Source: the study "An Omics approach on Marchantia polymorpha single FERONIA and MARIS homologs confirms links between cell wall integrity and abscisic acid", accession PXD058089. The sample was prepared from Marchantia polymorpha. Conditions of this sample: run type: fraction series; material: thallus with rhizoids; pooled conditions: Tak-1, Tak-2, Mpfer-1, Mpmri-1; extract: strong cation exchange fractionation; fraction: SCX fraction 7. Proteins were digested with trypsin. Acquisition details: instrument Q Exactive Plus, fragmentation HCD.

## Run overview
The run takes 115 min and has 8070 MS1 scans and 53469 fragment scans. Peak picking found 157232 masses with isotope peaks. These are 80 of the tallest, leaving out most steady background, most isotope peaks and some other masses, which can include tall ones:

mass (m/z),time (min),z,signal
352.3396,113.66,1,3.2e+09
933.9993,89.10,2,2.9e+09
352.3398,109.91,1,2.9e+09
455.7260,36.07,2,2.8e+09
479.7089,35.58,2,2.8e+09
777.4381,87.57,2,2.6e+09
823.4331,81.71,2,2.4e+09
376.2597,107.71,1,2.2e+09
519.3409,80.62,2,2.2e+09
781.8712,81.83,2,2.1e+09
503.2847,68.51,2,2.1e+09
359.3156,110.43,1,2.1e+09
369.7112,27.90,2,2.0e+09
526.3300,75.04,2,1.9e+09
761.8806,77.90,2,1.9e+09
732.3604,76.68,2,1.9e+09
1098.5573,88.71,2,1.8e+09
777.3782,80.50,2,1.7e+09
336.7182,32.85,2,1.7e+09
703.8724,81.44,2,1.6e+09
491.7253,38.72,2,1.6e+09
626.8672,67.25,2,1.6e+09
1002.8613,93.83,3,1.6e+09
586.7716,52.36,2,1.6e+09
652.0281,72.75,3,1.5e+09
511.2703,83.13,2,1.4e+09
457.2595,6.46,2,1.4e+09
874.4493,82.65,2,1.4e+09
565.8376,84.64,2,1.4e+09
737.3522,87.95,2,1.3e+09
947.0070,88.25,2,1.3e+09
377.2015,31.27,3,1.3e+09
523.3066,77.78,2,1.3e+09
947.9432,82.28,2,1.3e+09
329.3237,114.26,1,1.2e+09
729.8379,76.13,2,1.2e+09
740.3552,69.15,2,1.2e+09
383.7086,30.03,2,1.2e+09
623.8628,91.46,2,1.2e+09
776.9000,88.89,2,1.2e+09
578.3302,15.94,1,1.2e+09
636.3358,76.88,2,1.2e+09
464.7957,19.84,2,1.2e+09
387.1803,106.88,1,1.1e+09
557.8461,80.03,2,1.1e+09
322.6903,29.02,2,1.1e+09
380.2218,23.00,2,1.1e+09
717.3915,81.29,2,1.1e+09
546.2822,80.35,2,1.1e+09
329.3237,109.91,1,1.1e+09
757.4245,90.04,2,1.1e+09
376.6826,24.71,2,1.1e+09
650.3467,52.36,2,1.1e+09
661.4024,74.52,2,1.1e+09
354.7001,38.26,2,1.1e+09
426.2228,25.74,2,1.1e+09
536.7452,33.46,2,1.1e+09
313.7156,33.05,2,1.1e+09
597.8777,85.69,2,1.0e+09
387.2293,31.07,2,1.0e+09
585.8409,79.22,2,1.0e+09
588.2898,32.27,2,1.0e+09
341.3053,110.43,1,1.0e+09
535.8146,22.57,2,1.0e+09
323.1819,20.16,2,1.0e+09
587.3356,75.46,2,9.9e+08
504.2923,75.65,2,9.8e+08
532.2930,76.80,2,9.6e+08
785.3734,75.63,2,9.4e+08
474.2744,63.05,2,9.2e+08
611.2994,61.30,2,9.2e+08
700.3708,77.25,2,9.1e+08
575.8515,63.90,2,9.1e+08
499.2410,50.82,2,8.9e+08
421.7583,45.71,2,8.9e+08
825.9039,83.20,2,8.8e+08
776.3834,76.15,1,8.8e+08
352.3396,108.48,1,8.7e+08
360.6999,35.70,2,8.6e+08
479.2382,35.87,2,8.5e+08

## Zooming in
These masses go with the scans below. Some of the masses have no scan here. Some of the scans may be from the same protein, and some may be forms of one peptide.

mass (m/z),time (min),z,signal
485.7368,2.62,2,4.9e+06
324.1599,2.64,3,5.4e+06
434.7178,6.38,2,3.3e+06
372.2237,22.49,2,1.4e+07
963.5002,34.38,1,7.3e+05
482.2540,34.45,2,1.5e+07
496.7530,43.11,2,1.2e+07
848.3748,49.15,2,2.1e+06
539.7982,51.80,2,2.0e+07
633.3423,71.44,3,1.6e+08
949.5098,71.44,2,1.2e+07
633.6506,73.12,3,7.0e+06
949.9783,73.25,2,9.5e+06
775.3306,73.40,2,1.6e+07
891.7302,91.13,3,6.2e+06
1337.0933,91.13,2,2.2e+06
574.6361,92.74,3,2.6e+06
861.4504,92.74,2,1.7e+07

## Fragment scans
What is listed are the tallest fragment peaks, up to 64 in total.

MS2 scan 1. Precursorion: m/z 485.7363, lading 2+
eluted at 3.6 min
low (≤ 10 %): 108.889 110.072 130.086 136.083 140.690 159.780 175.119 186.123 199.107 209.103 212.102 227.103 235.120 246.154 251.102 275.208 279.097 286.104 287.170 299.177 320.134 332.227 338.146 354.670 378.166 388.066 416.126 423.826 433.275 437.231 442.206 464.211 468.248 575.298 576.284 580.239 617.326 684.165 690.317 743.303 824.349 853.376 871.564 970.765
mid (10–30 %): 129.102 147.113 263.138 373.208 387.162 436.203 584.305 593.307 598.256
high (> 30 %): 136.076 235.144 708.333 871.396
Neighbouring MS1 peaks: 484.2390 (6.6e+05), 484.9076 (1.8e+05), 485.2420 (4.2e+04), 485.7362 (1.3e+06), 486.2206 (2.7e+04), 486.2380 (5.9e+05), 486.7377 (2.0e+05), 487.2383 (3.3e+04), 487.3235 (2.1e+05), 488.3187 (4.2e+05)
Peak annotations: y1 +K (147.113), y2 +K (275.208), y3 +G (332.227), y4 +T (433.275), y5 +C[Carbamidomethyl] (593.307), y6 +D (708.333), y6++ (354.670), y7 +Y (871.396), y7++ (436.203), b2 +VY (263.138), b3 +D (378.166), y1-H2O (129.102), y1-NH3 (130.086), y5-H2O (575.298), y5-NH3 (576.284), y6-H2O (690.317), a2 (235.144), int GK (186.123), int YD-CO (251.102), int YD (279.097), int TGK (287.170), imm. Y (136.076)
Top candidate: VYDC[Carbamidomethyl]TGKK
Estimated confidence: almost certain
Lower-ranked matches: none
Source protein: allene-oxide cyclase (AXG93_517s1220, A0A176VJ53)

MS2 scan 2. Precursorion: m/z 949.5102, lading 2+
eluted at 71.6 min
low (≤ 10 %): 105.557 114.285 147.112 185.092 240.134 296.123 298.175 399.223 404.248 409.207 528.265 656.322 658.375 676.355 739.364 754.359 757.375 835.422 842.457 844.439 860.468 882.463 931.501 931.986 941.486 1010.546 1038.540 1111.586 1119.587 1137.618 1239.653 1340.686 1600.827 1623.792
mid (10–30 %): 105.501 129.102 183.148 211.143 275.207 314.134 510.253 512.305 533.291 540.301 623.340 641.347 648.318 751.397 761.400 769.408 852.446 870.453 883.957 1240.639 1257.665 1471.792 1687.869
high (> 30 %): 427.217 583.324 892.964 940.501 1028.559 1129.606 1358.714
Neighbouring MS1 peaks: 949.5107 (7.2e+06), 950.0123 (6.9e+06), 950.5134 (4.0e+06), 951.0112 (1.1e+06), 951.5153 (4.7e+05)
Peak annotations: y1 +K (147.112), y2 +K (275.207), y3 +E (404.248), y4 +E (533.291), y5 +D (648.318), y6 +L (761.400), y7 +V (860.468), y8 +A (931.501), y9 +P (1028.559), y10 +T (1129.606), y11 +Q (1257.665), y12 +T (1358.714), y13 +L (1471.792), y14 +E (1600.827), y15 +S (1687.869), y15++ (844.439), y16++ +P (892.964), b2 +LP (211.143), b3 +S (298.175), b4 +E (427.217), b5 +L (540.301), b6 +T (641.347), b7 +Q (769.408), b8 +T (870.453), b10 +PA (1038.540), b11 +V (1137.618), b15 (1623.792), y1-H2O (129.102), y7-H2O (842.457), y9-H2O (1010.546), y10-H2O (1111.586), y11-H2O (1239.653), y11-NH3 (1240.639), y16-H2O++ (883.957), b4-H2O (409.207), b6-H2O (623.340), b7-H2O (751.397), b8-H2O (852.446), a2 (183.148), a4 (399.223), a5 (512.305), precursor-H2O++ (940.501), int PS (185.092), int PSE-H2O (296.123), int PSE (314.134), int PSELT (528.265), int PSELTQ (656.322)
Top candidate: LPSELTQTPAVLDEEKK
Estimated confidence: almost certain
Lower-ranked matches: none
Source protein: allene-oxide cyclase (AXG93_517s1220, A0A176VJ53)

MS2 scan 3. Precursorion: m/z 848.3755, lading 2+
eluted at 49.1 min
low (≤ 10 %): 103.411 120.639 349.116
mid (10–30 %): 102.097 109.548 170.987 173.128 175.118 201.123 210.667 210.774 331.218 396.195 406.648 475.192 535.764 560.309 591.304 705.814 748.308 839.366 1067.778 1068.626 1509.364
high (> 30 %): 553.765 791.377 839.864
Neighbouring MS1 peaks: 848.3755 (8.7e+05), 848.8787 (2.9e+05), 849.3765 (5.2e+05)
Peak annotations: y1 +R (175.118), y2 +R (331.218), y4 +ME (591.304), y6 +AE (791.377), y9++ +ISD (553.765), y12++ +NC[Carbamidomethyl]D (748.308), b2 +SI (201.123), b4 +NC[Carbamidomethyl] (475.192), a2 (173.128), precursor-H2O++ (839.366), precursor-NH3++ (839.864)
Top candidate: SINC[Carbamidomethyl]DISDAEMERR
Estimated confidence: almost certain
Lower-ranked matches: none
Source protein: dihydroxy-acid dehydratase (AXG93_2482s1050, A0A176VD05)

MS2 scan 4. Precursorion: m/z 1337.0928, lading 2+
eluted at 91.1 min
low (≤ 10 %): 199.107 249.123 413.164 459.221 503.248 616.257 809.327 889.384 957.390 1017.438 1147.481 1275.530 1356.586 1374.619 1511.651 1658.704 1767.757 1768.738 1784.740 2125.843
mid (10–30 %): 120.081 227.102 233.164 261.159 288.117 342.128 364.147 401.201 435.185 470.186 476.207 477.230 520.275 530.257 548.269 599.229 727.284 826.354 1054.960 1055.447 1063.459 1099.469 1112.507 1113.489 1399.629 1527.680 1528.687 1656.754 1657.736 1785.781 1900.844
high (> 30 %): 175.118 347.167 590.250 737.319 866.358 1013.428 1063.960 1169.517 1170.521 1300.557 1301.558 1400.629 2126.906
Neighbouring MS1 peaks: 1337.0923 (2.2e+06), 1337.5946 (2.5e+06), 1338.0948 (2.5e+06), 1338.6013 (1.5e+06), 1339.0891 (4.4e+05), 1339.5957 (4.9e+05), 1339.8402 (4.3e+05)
Peak annotations: y1 +R (175.118), y3 +GD (347.167), y4 +E (476.207), y5 +N (590.250), y6 +F (737.319), y7 +E (866.358), y8 +F (1013.428), y9 +V (1112.507), y10 +G (1169.517), y11 +M (1300.557), y12 +V (1399.629), y13 +Q (1527.680), y18++ (1063.459), b2 +LF (261.159), b4 +TD (477.230), b5 +A (548.269), b8 +PED (889.384), b9 +Q (1017.438), y15-NH3 (1767.757), y20-H2O++ (1147.481), b4-H2O (459.221), b5-H2O (530.257), b12-NH3 (1356.586), a2 (233.164), a5 (520.275), int PE-CO (199.107), int PE (227.102), int FT (249.123), int TDA (288.117), int PED (342.128), int FTD (364.147), int DAPE (413.164), int FTDA (435.185), int PEDQ (470.186), int PEDQE (599.229), int PEDQEQ (727.284), imm. F (120.081), y10 13C (1170.521), y11 13C (1301.558), y12 13C (1400.629), y13 13C (1528.687)
Top candidate: LFTDAPEDQEQVMGVFEFNEGDR
Estimated confidence: almost certain
Lower-ranked matches: none
Source protein: allene-oxide cyclase (AXG93_517s1220, A0A176VJ53)

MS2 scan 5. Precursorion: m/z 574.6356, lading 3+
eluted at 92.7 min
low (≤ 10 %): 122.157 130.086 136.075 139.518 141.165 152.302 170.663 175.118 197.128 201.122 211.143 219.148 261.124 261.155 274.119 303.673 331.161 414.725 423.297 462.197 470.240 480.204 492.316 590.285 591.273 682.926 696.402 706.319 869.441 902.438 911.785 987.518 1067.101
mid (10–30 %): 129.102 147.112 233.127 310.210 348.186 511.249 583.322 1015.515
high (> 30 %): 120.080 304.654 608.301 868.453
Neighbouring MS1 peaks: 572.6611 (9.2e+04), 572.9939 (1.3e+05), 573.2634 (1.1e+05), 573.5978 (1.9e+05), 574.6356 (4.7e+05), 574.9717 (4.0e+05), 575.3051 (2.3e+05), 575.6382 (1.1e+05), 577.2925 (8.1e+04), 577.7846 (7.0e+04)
Peak annotations: y1 +K (147.112), y2 +N (261.155), y3 +S (348.186), y4 +Y (511.249), y5 +P (608.301), y5++ (304.654), b2 +LP (211.143), b3 +V (310.210), b4 +L (423.297), b5 +C[Carbamidomethyl] (583.322), b6 +I (696.402), b8 +GD (868.453), b9 +F (1015.515), y1-H2O (129.102), y1-NH3 (130.086), y3-NH3 (331.161), y5-H2O (590.285), y5-NH3 (591.273), int PV (197.128), int PY-CO (233.127), int PY (261.124), int LC[Carbamidomethyl] (274.119), int PYSN (462.197), int PVLC[Carbamidomethyl] (470.240), imm. F (120.080), imm. Y (136.075)
Top candidate: LPVLC[Carbamidomethyl]IGDFVPYSNK
Estimated confidence: almost certain
Lower-ranked matches: none
Source protein: allene-oxide cyclase (AXG93_517s1220, A0A176VJ53)

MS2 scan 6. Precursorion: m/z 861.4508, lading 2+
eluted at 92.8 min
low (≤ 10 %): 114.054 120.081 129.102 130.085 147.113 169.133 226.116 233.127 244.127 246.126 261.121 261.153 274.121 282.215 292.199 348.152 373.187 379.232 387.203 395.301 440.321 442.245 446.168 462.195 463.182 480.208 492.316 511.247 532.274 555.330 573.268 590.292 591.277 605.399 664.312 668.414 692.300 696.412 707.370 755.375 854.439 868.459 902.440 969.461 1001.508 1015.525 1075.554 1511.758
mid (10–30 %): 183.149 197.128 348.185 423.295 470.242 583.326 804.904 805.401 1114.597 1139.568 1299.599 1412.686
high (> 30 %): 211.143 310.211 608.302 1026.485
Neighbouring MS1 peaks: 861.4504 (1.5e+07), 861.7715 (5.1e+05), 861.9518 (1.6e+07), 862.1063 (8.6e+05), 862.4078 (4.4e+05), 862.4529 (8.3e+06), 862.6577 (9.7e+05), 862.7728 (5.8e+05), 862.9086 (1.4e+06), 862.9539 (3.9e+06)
The same neutral mass as scan 5, at another charge and at about the same time. Shared peaks include scan 5's b6, b8, b9, y1, y2, y3, y4 and y5.
Peak annotations: y1 +K (147.113), y2 +N (261.153), y3 +S (348.185), y4 +Y (511.247), y5 +P (608.302), y6 +V (707.370), y7 +F (854.439), y8 +D (969.461), y9 +G (1026.485), y10 +I (1139.568), y11 +C[Carbamidomethyl] (1299.599), y12 +L (1412.686), y13 +V (1511.758), y14++ +P (804.904), b2 +LP (211.143), b3 +V (310.211), b4 +L (423.295), b5 +C[Carbamidomethyl] (583.326), b6 +I (696.412), b8 +GD (868.459), b9 +F (1015.525), b10 +V (1114.597), y1-H2O (129.102), y1-NH3 (130.085), y2-NH3 (244.127), y5-H2O (590.292), y5-NH3 (591.277), b3-H2O (292.199), a2 (183.149), a3 (282.215), a4 (395.301), a5 (555.330), a6 (668.414), int PV-CO (169.133), int PV (197.128), int PY-CO (233.127), int LC[Carbamidomethyl]-CO (246.126), int PY (261.121), int LC[Carbamidomethyl] (274.121), int PYS (348.152), int VLC[Carbamidomethyl] (373.187), int LC[Carbamidomethyl]I (387.203), int C[Carbamidomethyl]IGD (446.168), int PYSN (462.195), int PVLC[Carbamidomethyl] (470.242), imm. F (120.081), y14++ 13C (805.401)
Top candidate: LPVLC[Carbamidomethyl]IGDFVPYSNK
Estimated confidence: almost certain
Lower-ranked matches: none
Source protein: allene-oxide cyclase (AXG93_517s1220, A0A176VJ53)

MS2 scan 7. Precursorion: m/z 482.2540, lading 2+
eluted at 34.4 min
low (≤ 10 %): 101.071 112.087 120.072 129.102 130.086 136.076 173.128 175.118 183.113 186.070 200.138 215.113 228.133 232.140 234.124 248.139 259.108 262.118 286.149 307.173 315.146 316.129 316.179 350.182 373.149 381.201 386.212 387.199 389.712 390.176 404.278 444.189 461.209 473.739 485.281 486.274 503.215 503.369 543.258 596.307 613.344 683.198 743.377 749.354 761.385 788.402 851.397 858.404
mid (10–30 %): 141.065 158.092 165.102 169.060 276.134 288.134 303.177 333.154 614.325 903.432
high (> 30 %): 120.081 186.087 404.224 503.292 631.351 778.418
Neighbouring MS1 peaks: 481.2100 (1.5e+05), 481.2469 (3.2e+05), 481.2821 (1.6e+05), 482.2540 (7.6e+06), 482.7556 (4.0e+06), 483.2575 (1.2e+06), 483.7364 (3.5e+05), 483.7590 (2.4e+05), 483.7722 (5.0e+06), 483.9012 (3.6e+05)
Peak annotations: y1 +R (175.118), y2 +G (232.140), y3 +A (303.177), y4 +T (404.224), y5 +V (503.292), y6 +Q (631.351), y6++ (316.179), y7 +F (778.418), y7++ (389.712), b2 +AN (186.087), b3 +F (333.154), b4 +Q (461.209), y2-NH3 (215.113), y3-NH3 (286.149), y4-H2O (386.212), y4-NH3 (387.199), y5-H2O (485.281), y6-H2O (613.344), y6-NH3 (614.325), y6-H2O++ (307.173), y7-NH3 (761.385), y7-NH3++ (381.201), b2-NH3 (169.060), b3-H2O (315.146), b3-NH3 (316.129), b4-NH3 (444.189), b5-NH3 (543.258), a2 (158.092), precursor-NH3++ (473.739), int QV-CO (200.138), int QV (228.133), int NF-CO (234.124), int FQ-CO (248.139), int NF (262.118), int FQ (276.134), int NFQ (390.176), imm. Q (101.071), imm. R-NH3 (112.087), imm. F (120.081)
Top candidate: ANFQVTAGR
Estimated confidence: almost certain
Lower-ranked matches: none
Source protein: MHD domain-containing protein (AXG93_1712s1450, A0A176W0I6)

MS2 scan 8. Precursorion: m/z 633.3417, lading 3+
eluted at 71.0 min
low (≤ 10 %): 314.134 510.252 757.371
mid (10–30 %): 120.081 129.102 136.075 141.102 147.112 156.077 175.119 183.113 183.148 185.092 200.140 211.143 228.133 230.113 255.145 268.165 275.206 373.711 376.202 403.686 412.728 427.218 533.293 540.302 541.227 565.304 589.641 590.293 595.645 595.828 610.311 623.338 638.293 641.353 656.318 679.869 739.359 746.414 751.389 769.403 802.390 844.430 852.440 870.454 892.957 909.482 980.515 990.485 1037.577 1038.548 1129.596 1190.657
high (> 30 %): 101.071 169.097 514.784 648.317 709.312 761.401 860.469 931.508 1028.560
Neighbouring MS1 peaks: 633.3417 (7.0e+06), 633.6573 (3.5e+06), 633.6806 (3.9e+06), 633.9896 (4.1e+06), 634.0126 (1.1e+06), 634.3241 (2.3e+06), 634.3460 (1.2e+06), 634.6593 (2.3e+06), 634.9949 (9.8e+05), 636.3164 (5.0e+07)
The same neutral mass as scan 2, in a different charge state. Shared peaks include that scan's y5, y6, y7, y8, y9, y10, y15++ and y16++.
Peak annotations: y1 +K (147.112), y2 +K (275.206), y4 +EE (533.293), y5 +D (648.317), y6 +L (761.401), y7 +V (860.469), y8 +A (931.508), y9 +P (1028.560), y9++ (514.784), y10 +T (1129.596), y10++ (565.304), y15++ (844.430), y16++ +P (892.957), y16+++ (595.645), b2 +LP (211.143), b4 +SE (427.218), b5 +L (540.302), b6 +T (641.353), b7 +Q (769.403), b8 +T (870.454), b10 +PA (1038.548), y1-H2O (129.102), b6-H2O (623.338), b7-H2O (751.389), b8-H2O (852.440), a2 (183.148), int PS (185.092), int TQ (230.113), int PAV (268.165), int PSE (314.134), int PSELTQ (656.318), imm. Q (101.071)
Top candidate: LPSELTQTPAVLDEEKK
Estimated confidence: almost certain
Lower-ranked matches: none
Source protein: allene-oxide cyclase (AXG93_517s1220, A0A176VJ53)
Probable second peptide in the scan: APEQDPAPLAYLQDSKR, 3+, precursor 633.66. Ions: b2 (169.097), y1 (175.119), b5 (541.227), b7 (709.312), y6 (746.414), y7 (909.482), y8 (980.515), b10 (990.485), y10 (1190.657)

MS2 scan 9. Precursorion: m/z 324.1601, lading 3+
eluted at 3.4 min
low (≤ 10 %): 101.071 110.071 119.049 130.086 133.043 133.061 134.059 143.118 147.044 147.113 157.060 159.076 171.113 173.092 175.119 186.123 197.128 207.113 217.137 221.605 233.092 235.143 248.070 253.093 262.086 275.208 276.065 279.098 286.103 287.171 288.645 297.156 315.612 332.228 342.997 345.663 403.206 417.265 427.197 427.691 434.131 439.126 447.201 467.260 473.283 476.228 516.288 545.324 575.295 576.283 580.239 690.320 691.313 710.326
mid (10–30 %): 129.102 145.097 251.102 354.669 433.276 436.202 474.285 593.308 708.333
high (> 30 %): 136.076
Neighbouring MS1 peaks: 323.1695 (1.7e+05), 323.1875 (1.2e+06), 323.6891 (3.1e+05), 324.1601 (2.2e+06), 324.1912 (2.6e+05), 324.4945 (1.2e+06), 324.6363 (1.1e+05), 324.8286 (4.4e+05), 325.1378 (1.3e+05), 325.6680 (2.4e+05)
Same neutral mass as scan 1, in a different charge state and at about the same time. Shared peaks include that scan's y1, y2, y3, y4, y5, y6, y6++ and y7++.
Peak annotations: y1 +K (147.113), y2 +K (275.208), y3 +G (332.228), y4 +T (433.276), y5 +C[Carbamidomethyl] (593.308), y5++ (297.156), y6 +D (708.333), y6++ (354.669), y7++ +Y (436.202), y1-H2O (129.102), y1-NH3 (130.086), y5-H2O (575.295), y5-NH3 (576.283), y5-NH3++ (288.645), y6-H2O (690.320), y6-NH3 (691.313), y6-H2O++ (345.663), y7-H2O++ (427.197), y7-NH3++ (427.691), a2 (235.143), int TG (159.076), int GK (186.123), int DC[Carbamidomethyl]-CO (248.070), int YD-CO (251.102), int C[Carbamidomethyl]T (262.086), int DC[Carbamidomethyl] (276.065), int YD (279.098), int TGK (287.171), int DC[Carbamidomethyl]TG (434.131), int YDC[Carbamidomethyl] (439.126), int C[Carbamidomethyl]TGK (447.201), imm. C(cam) (133.043), imm. Y (136.076)
Top candidate: VYDC[Carbamidomethyl]TGKK
Estimated confidence: almost certain
Lower-ranked matches: none
Source protein: allene-oxide cyclase (AXG93_517s1220, A0A176VJ53)

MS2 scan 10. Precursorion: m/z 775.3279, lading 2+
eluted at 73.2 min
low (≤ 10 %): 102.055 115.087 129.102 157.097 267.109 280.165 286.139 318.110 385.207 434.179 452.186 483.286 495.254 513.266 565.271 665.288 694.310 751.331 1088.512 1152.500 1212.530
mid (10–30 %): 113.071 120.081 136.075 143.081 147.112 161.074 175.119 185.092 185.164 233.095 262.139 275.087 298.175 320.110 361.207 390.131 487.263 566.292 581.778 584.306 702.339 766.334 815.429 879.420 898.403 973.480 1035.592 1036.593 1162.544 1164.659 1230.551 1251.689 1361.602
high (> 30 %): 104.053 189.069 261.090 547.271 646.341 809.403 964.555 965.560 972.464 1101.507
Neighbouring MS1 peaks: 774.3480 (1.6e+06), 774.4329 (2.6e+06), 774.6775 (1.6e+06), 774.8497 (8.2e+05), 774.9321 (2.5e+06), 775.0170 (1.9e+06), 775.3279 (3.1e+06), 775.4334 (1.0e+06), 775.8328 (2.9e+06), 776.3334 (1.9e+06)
Peak annotations: y1 +K (147.112), y2 +D (262.139), y3 +V (361.207), y5 +GE (547.271), y6 +V (646.341), y7 +Y (809.403), y8 +Y (972.464), y9 +E (1101.507), y10 +E (1230.551), y11 +M (1361.602), b2 +GM (189.069), b3 +M (320.110), y1-H2O (129.102), y10-H2O (1212.530), a2 (161.074), int VG (157.097), int ME-CO (233.095), int ME (261.090), int VGE (286.139), int VGEV (385.207), int MEE (390.131), imm. E (102.055), imm. M (104.053), imm. Y (136.075)
Top candidate: GMMEEYYVGEVDK
Estimated confidence: almost certain
Lower-ranked matches: none
Source protein: Cytochrome b5 heme-binding domain-containing protein (AXG93_2423s1080, A0A176VQE7)
Probable second peptide in the scan: EHNALEGFSGQDSALTEM[Oxidation]VDR, 3+, precursor 774.68. Ions: y1 (175.119), b2 (267.109), b4 (452.186), b5 (565.271), y5 (665.288), b6 (694.310), b7 (751.331), y6 (766.334), y7 (879.420), b8 (898.403)

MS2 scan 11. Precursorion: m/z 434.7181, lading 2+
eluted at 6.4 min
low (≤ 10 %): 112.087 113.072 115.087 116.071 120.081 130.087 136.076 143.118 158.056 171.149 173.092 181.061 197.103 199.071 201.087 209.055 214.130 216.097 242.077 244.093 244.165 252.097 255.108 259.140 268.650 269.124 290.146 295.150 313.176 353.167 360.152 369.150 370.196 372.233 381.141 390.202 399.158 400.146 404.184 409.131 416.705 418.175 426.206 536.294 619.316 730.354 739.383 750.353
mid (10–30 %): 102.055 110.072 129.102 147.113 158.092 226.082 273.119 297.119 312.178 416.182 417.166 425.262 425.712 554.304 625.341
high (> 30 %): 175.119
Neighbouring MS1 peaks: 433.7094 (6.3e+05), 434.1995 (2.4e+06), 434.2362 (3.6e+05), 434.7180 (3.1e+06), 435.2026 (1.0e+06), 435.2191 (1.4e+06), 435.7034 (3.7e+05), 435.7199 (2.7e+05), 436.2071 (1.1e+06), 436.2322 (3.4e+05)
Peak annotations: y1 +R (175.119), y2 +H (312.178), y3 +L (425.262), y4 +E (554.304), y5 +A (625.341), y5++ (313.176), y6 +N (739.383), y6++ (370.196), b2 +EN (244.093), y1-NH3 (158.092), y2-NH3 (295.150), y4-H2O (536.294), y4-H2O++ (268.650), b2-H2O (226.082), b3-H2O (297.119), a1 (102.055), a2 (216.097), precursor-H2O++ (425.712), precursor-NH3++ (426.206), int AE-CO (173.092), int AE (201.087), imm. H (110.072), imm. R-NH3 (112.087)
Top candidate: ENAELHR
Estimated confidence: highly likely
Lower-ranked matches: none

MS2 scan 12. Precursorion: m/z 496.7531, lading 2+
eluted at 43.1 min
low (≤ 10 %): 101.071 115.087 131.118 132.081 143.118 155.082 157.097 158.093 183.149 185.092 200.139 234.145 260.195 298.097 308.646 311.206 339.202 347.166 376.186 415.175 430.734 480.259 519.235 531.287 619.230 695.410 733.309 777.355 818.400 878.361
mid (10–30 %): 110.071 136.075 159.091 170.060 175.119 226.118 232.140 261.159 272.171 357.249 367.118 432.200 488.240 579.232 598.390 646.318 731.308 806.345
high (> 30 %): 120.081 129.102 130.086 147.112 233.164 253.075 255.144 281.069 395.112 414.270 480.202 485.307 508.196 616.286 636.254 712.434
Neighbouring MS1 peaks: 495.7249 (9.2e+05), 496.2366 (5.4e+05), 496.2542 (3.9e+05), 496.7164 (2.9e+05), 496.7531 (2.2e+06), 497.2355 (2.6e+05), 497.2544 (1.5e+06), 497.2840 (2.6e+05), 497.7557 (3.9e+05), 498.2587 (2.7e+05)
Peak annotations: y1 +K (147.112), y2 +L (260.195), y3 +P (357.249), y4 +G (414.270), y5 +A (485.307), y6 +I (598.390), y7 +N (712.434), b2 +C[Pyro-carbamidomethyl]H (281.069), b3 +N (395.112), b4 +I (508.196), b5 +A (579.232), b6 +G (636.254), b7 +P (733.309), y1-H2O (129.102), y1-NH3 (130.086), y7-NH3 (695.410), b6-NH3 (619.230), a2 (253.075), a3 (367.118), a4 (480.202), precursor-NH3++ (488.240), int GP (155.082), int AGP (226.118), int IAGP (339.202), imm. H (110.071)
Top candidate: C[Pyro-carbamidomethyl]HNIAGPLK
Estimated confidence: more likely than not
Lower-ranked matches: none
Source protein: allene-oxide cyclase (AXG93_517s1220, A0A176VJ53), if the peptide is right

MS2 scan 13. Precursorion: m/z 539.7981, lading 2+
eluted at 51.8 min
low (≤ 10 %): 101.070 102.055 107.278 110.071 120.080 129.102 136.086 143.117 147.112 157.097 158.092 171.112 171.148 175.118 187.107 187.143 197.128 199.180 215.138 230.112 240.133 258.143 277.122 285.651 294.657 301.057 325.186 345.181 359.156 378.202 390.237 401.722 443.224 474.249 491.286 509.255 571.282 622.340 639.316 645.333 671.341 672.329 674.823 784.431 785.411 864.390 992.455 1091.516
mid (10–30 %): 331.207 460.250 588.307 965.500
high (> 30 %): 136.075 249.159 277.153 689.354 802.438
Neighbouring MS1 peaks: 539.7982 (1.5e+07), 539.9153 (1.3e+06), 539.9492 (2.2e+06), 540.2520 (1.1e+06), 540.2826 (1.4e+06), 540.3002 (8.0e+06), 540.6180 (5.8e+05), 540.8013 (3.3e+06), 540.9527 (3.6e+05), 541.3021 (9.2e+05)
Peak annotations: y1 +R (175.118), y3 +GV (331.207), y4 +E (460.250), y5 +Q (588.307), y5++ (294.657), y6 +T (689.354), y6++ (345.181), y7 +I (802.438), y7++ (401.722), y8 +Y (965.500), b2 +LY (277.153), b3 +I (390.237), b4 +T (491.286), y1-NH3 (158.092), y4-NH3 (443.224), y5-NH3 (571.282), y5-H2O++ (285.651), y6-H2O (671.341), y6-NH3 (672.329), y7-H2O (784.431), y7-NH3 (785.411), y8-H2O++ (474.249), a2 (249.159), int GV-CO (129.102), int GV (157.097), int IT-CO (187.143), int IT-H2O (197.128), int IT (215.138), int TQ (230.112), int TQE (359.156), int YIT (378.202), imm. Q (101.070), imm. E (102.055), imm. Y (136.075)
Top candidate: LYITQEGVR
Estimated confidence: almost certain
Lower-ranked matches: none
Source protein: MHD domain-containing protein (AXG93_1712s1450, A0A176W0I6)

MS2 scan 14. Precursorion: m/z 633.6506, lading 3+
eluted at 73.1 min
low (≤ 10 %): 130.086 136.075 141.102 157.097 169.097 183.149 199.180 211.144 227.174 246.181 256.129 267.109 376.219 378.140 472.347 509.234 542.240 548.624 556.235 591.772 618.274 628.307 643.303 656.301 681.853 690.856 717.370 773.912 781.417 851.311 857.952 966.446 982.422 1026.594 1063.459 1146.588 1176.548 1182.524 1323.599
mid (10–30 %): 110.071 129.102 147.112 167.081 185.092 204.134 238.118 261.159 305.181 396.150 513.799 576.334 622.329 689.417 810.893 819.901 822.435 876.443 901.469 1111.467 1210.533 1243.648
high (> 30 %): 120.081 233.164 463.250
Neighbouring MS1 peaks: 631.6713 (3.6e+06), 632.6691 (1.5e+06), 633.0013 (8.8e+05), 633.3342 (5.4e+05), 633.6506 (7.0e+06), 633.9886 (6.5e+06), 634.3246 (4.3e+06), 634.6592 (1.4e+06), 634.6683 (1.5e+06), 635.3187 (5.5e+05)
Peak annotations: y1 +K (147.112), y2 +G (204.134), y3 +T (305.181), y4 +A (376.219), y5 +S (463.250), y6 +L (576.334), y7 +L (689.417), y12 (1146.588), y13 +P (1243.648), y13++ (622.329), y14++ +H (690.856), y16++ +EE (819.901), y17++ +L (876.443), b2 +FL (261.159), b5 +EEH (656.301), b9 (982.422), b10 +E (1111.467), b10++ (556.235), b11 +V (1210.533), y1-H2O (129.102), y1-NH3 (130.086), y14-H2O++ (681.853), y16-H2O++ (810.893), a2 (233.164), a5 (628.307), int LL-CO (199.180), int LL (227.174), int EH (267.109), int EEH-H2O (378.140), int EEH (396.150), int LEEH (509.234), imm. H (110.071), imm. F (120.081)
Top candidate: FLEEHPGGDEVLLSATGK
Estimated confidence: highly likely
Lower-ranked matches: none
Source protein: Cytochrome b5 heme-binding domain-containing protein (AXG93_2423s1080, A0A176VQE7)

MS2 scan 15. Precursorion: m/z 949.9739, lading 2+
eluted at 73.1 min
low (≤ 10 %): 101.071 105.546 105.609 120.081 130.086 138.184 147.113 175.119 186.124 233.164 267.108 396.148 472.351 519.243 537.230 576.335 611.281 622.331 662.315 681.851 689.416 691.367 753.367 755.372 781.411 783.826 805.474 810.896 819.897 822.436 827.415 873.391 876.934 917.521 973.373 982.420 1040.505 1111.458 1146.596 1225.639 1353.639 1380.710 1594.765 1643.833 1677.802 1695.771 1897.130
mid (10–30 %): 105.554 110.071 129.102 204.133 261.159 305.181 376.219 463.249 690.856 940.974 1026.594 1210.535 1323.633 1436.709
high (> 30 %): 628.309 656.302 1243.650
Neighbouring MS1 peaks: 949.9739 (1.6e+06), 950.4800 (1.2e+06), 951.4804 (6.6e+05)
Same neutral mass as scan 14, in a different charge state and at about the same time. Recurring here: that scan's y5, y6, y7, y12, y13, y13++, y14++ and y16++.
Peak annotations: y1 +K (147.113), y2 +G (204.133), y3 +T (305.181), y4 +A (376.219), y5 +S (463.249), y6 +L (576.335), y7 +L (689.416), y9 +EV (917.521), y12 +GGD (1146.596), y13 +P (1243.650), y13++ (622.331), y14 +H (1380.710), y14++ (690.856), y15++ +E (755.372), y16++ +E (819.897), b2 +FL (261.159), b4 +EE (519.243), b5 +H (656.302), b6 +P (753.367), b9 +GGD (982.420), b10 +E (1111.458), b11 +V (1210.535), b12 +L (1323.633), b12++ (662.315), b13 +L (1436.709), b15 +SA (1594.765), b17++ +TG (876.934), y1-H2O (129.102), y1-NH3 (130.086), y2-H2O (186.124), y13-H2O (1225.639), y14-H2O++ (681.851), y16-H2O++ (810.896), b16-H2O (1677.802), a2 (233.164), a5 (628.309), precursor-H2O++ (940.974), int EH (267.108), int EEH (396.148), imm. H (110.071), imm. F (120.081)
Top candidate: FLEEHPGGDEVLLSATGK
Estimated confidence: almost certain
Lower-ranked matches: none
Source protein: Cytochrome b5 heme-binding domain-containing protein (AXG93_2423s1080, A0A176VQE7)

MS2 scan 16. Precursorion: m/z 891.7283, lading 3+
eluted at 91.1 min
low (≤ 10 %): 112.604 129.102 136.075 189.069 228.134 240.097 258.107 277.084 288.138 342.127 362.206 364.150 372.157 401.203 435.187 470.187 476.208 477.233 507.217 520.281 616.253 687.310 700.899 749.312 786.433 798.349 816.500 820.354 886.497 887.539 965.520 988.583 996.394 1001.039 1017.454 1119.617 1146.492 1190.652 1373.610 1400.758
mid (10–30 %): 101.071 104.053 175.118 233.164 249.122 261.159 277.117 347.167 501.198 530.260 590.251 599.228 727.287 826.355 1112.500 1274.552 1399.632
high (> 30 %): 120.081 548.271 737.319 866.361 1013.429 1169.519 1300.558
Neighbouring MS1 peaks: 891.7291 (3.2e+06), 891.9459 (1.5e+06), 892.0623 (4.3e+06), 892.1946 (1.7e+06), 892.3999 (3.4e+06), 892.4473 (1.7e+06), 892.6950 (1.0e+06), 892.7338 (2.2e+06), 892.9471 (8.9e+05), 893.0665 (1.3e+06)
The same neutral mass as scan 4, at another charge and at about the same time. The peaks in common include that scan's y5, y6, y7, y8, y9, y10, y11 and y12.
Peak annotations: y1 +R (175.118), y3 +GD (347.167), y4 +E (476.208), y5 +N (590.251), y6 +F (737.319), y7 +E (866.361), y8 +F (1013.429), y8++ (507.217), y9 +V (1112.500), y10 +G (1169.519), y11 +M (1300.558), y12 +V (1399.632), b2 +LF (261.159), b3 +T (362.206), b4 +D (477.233), b5 +A (548.271), b9 (1017.454), b10 +E (1146.492), b11 +Q (1274.552), b12 +V (1373.610), y8-NH3 (996.394), y14-NH3++ (820.354), b5-H2O (530.260), a2 (233.164), int MG (189.069), int QV (228.134), int QE-H2O (240.097), int FT (249.122), int QE (258.107), int FE (277.117), int VMG (288.138), int PED (342.127), int FTD (364.150), int FTDA (435.187), int PEDQ (470.187), int PEDQE (599.228), int PEDQEQ (727.287), imm. Q (101.071), imm. M (104.053), imm. F (120.081)
Top candidate: LFTDAPEDQEQVMGVFEFNEGDR
Estimated confidence: almost certain
Lower-ranked matches: none
Source protein: allene-oxide cyclase (AXG93_517s1220, A0A176VJ53)

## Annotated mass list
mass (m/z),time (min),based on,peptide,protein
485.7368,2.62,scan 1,VYDC[Carbamidomethyl]TGKK,allene-oxide cyclase (A0A176VJ53)
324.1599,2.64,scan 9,VYDC[Carbamidomethyl]TGKK,allene-oxide cyclase (A0A176VJ53)
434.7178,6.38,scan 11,ENAELHR,-
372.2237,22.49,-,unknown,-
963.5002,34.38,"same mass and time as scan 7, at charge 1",ANFQVTAGR,MHD domain-containing protein (A0A176W0I6)
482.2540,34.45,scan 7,ANFQVTAGR,MHD domain-containing protein (A0A176W0I6)
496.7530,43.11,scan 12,C[Pyro-carbamidomethyl]HNIAGPLK (uncertain),"allene-oxide cyclase (A0A176VJ53), if the peptide is right"
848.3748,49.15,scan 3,SINC[Carbamidomethyl]DISDAEMERR,dihydroxy-acid dehydratase (A0A176VD05)
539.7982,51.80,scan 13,LYITQEGVR,MHD domain-containing protein (A0A176W0I6)
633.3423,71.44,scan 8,LPSELTQTPAVLDEEKK,allene-oxide cyclase (A0A176VJ53)
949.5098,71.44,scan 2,LPSELTQTPAVLDEEKK,allene-oxide cyclase (A0A176VJ53)
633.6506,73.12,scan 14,FLEEHPGGDEVLLSATGK,Cytochrome b5 heme-binding domain-containing protein (A0A176VQE7)
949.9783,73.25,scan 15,FLEEHPGGDEVLLSATGK,Cytochrome b5 heme-binding domain-containing protein (A0A176VQE7)
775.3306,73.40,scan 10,GMMEEYYVGEVDK,Cytochrome b5 heme-binding domain-containing protein (A0A176VQE7)
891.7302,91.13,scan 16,LFTDAPEDQEQVMGVFEFNEGDR,allene-oxide cyclase (A0A176VJ53)
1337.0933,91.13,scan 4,LFTDAPEDQEQVMGVFEFNEGDR,allene-oxide cyclase (A0A176VJ53)
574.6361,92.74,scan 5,LPVLC[Carbamidomethyl]IGDFVPYSNK,allene-oxide cyclase (A0A176VJ53)
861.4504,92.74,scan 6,LPVLC[Carbamidomethyl]IGDFVPYSNK,allene-oxide cyclase (A0A176VJ53)

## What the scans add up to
- Scans 1, 2, 4, 5, 6, 8, 9 and 16: 4 peptides of allene-oxide cyclase (AXG93_517s1220, A0A176VJ53). These scans cover residues 192-214, 226-248 and 338-354 of its 367 residues. Scan 12 may belong here too.
- Scans 7 and 13: 2 peptides of MHD domain-containing protein (AXG93_1712s1450, A0A176W0I6). These scans cover residues 135-143 and 339-347 of its 440 residues.
- Scans 10, 14 and 15: 2 peptides of Cytochrome b5 heme-binding domain-containing protein (AXG93_2423s1080, A0A176VQE7). These scans cover residues 35-52 and 69-81 of its 134 residues.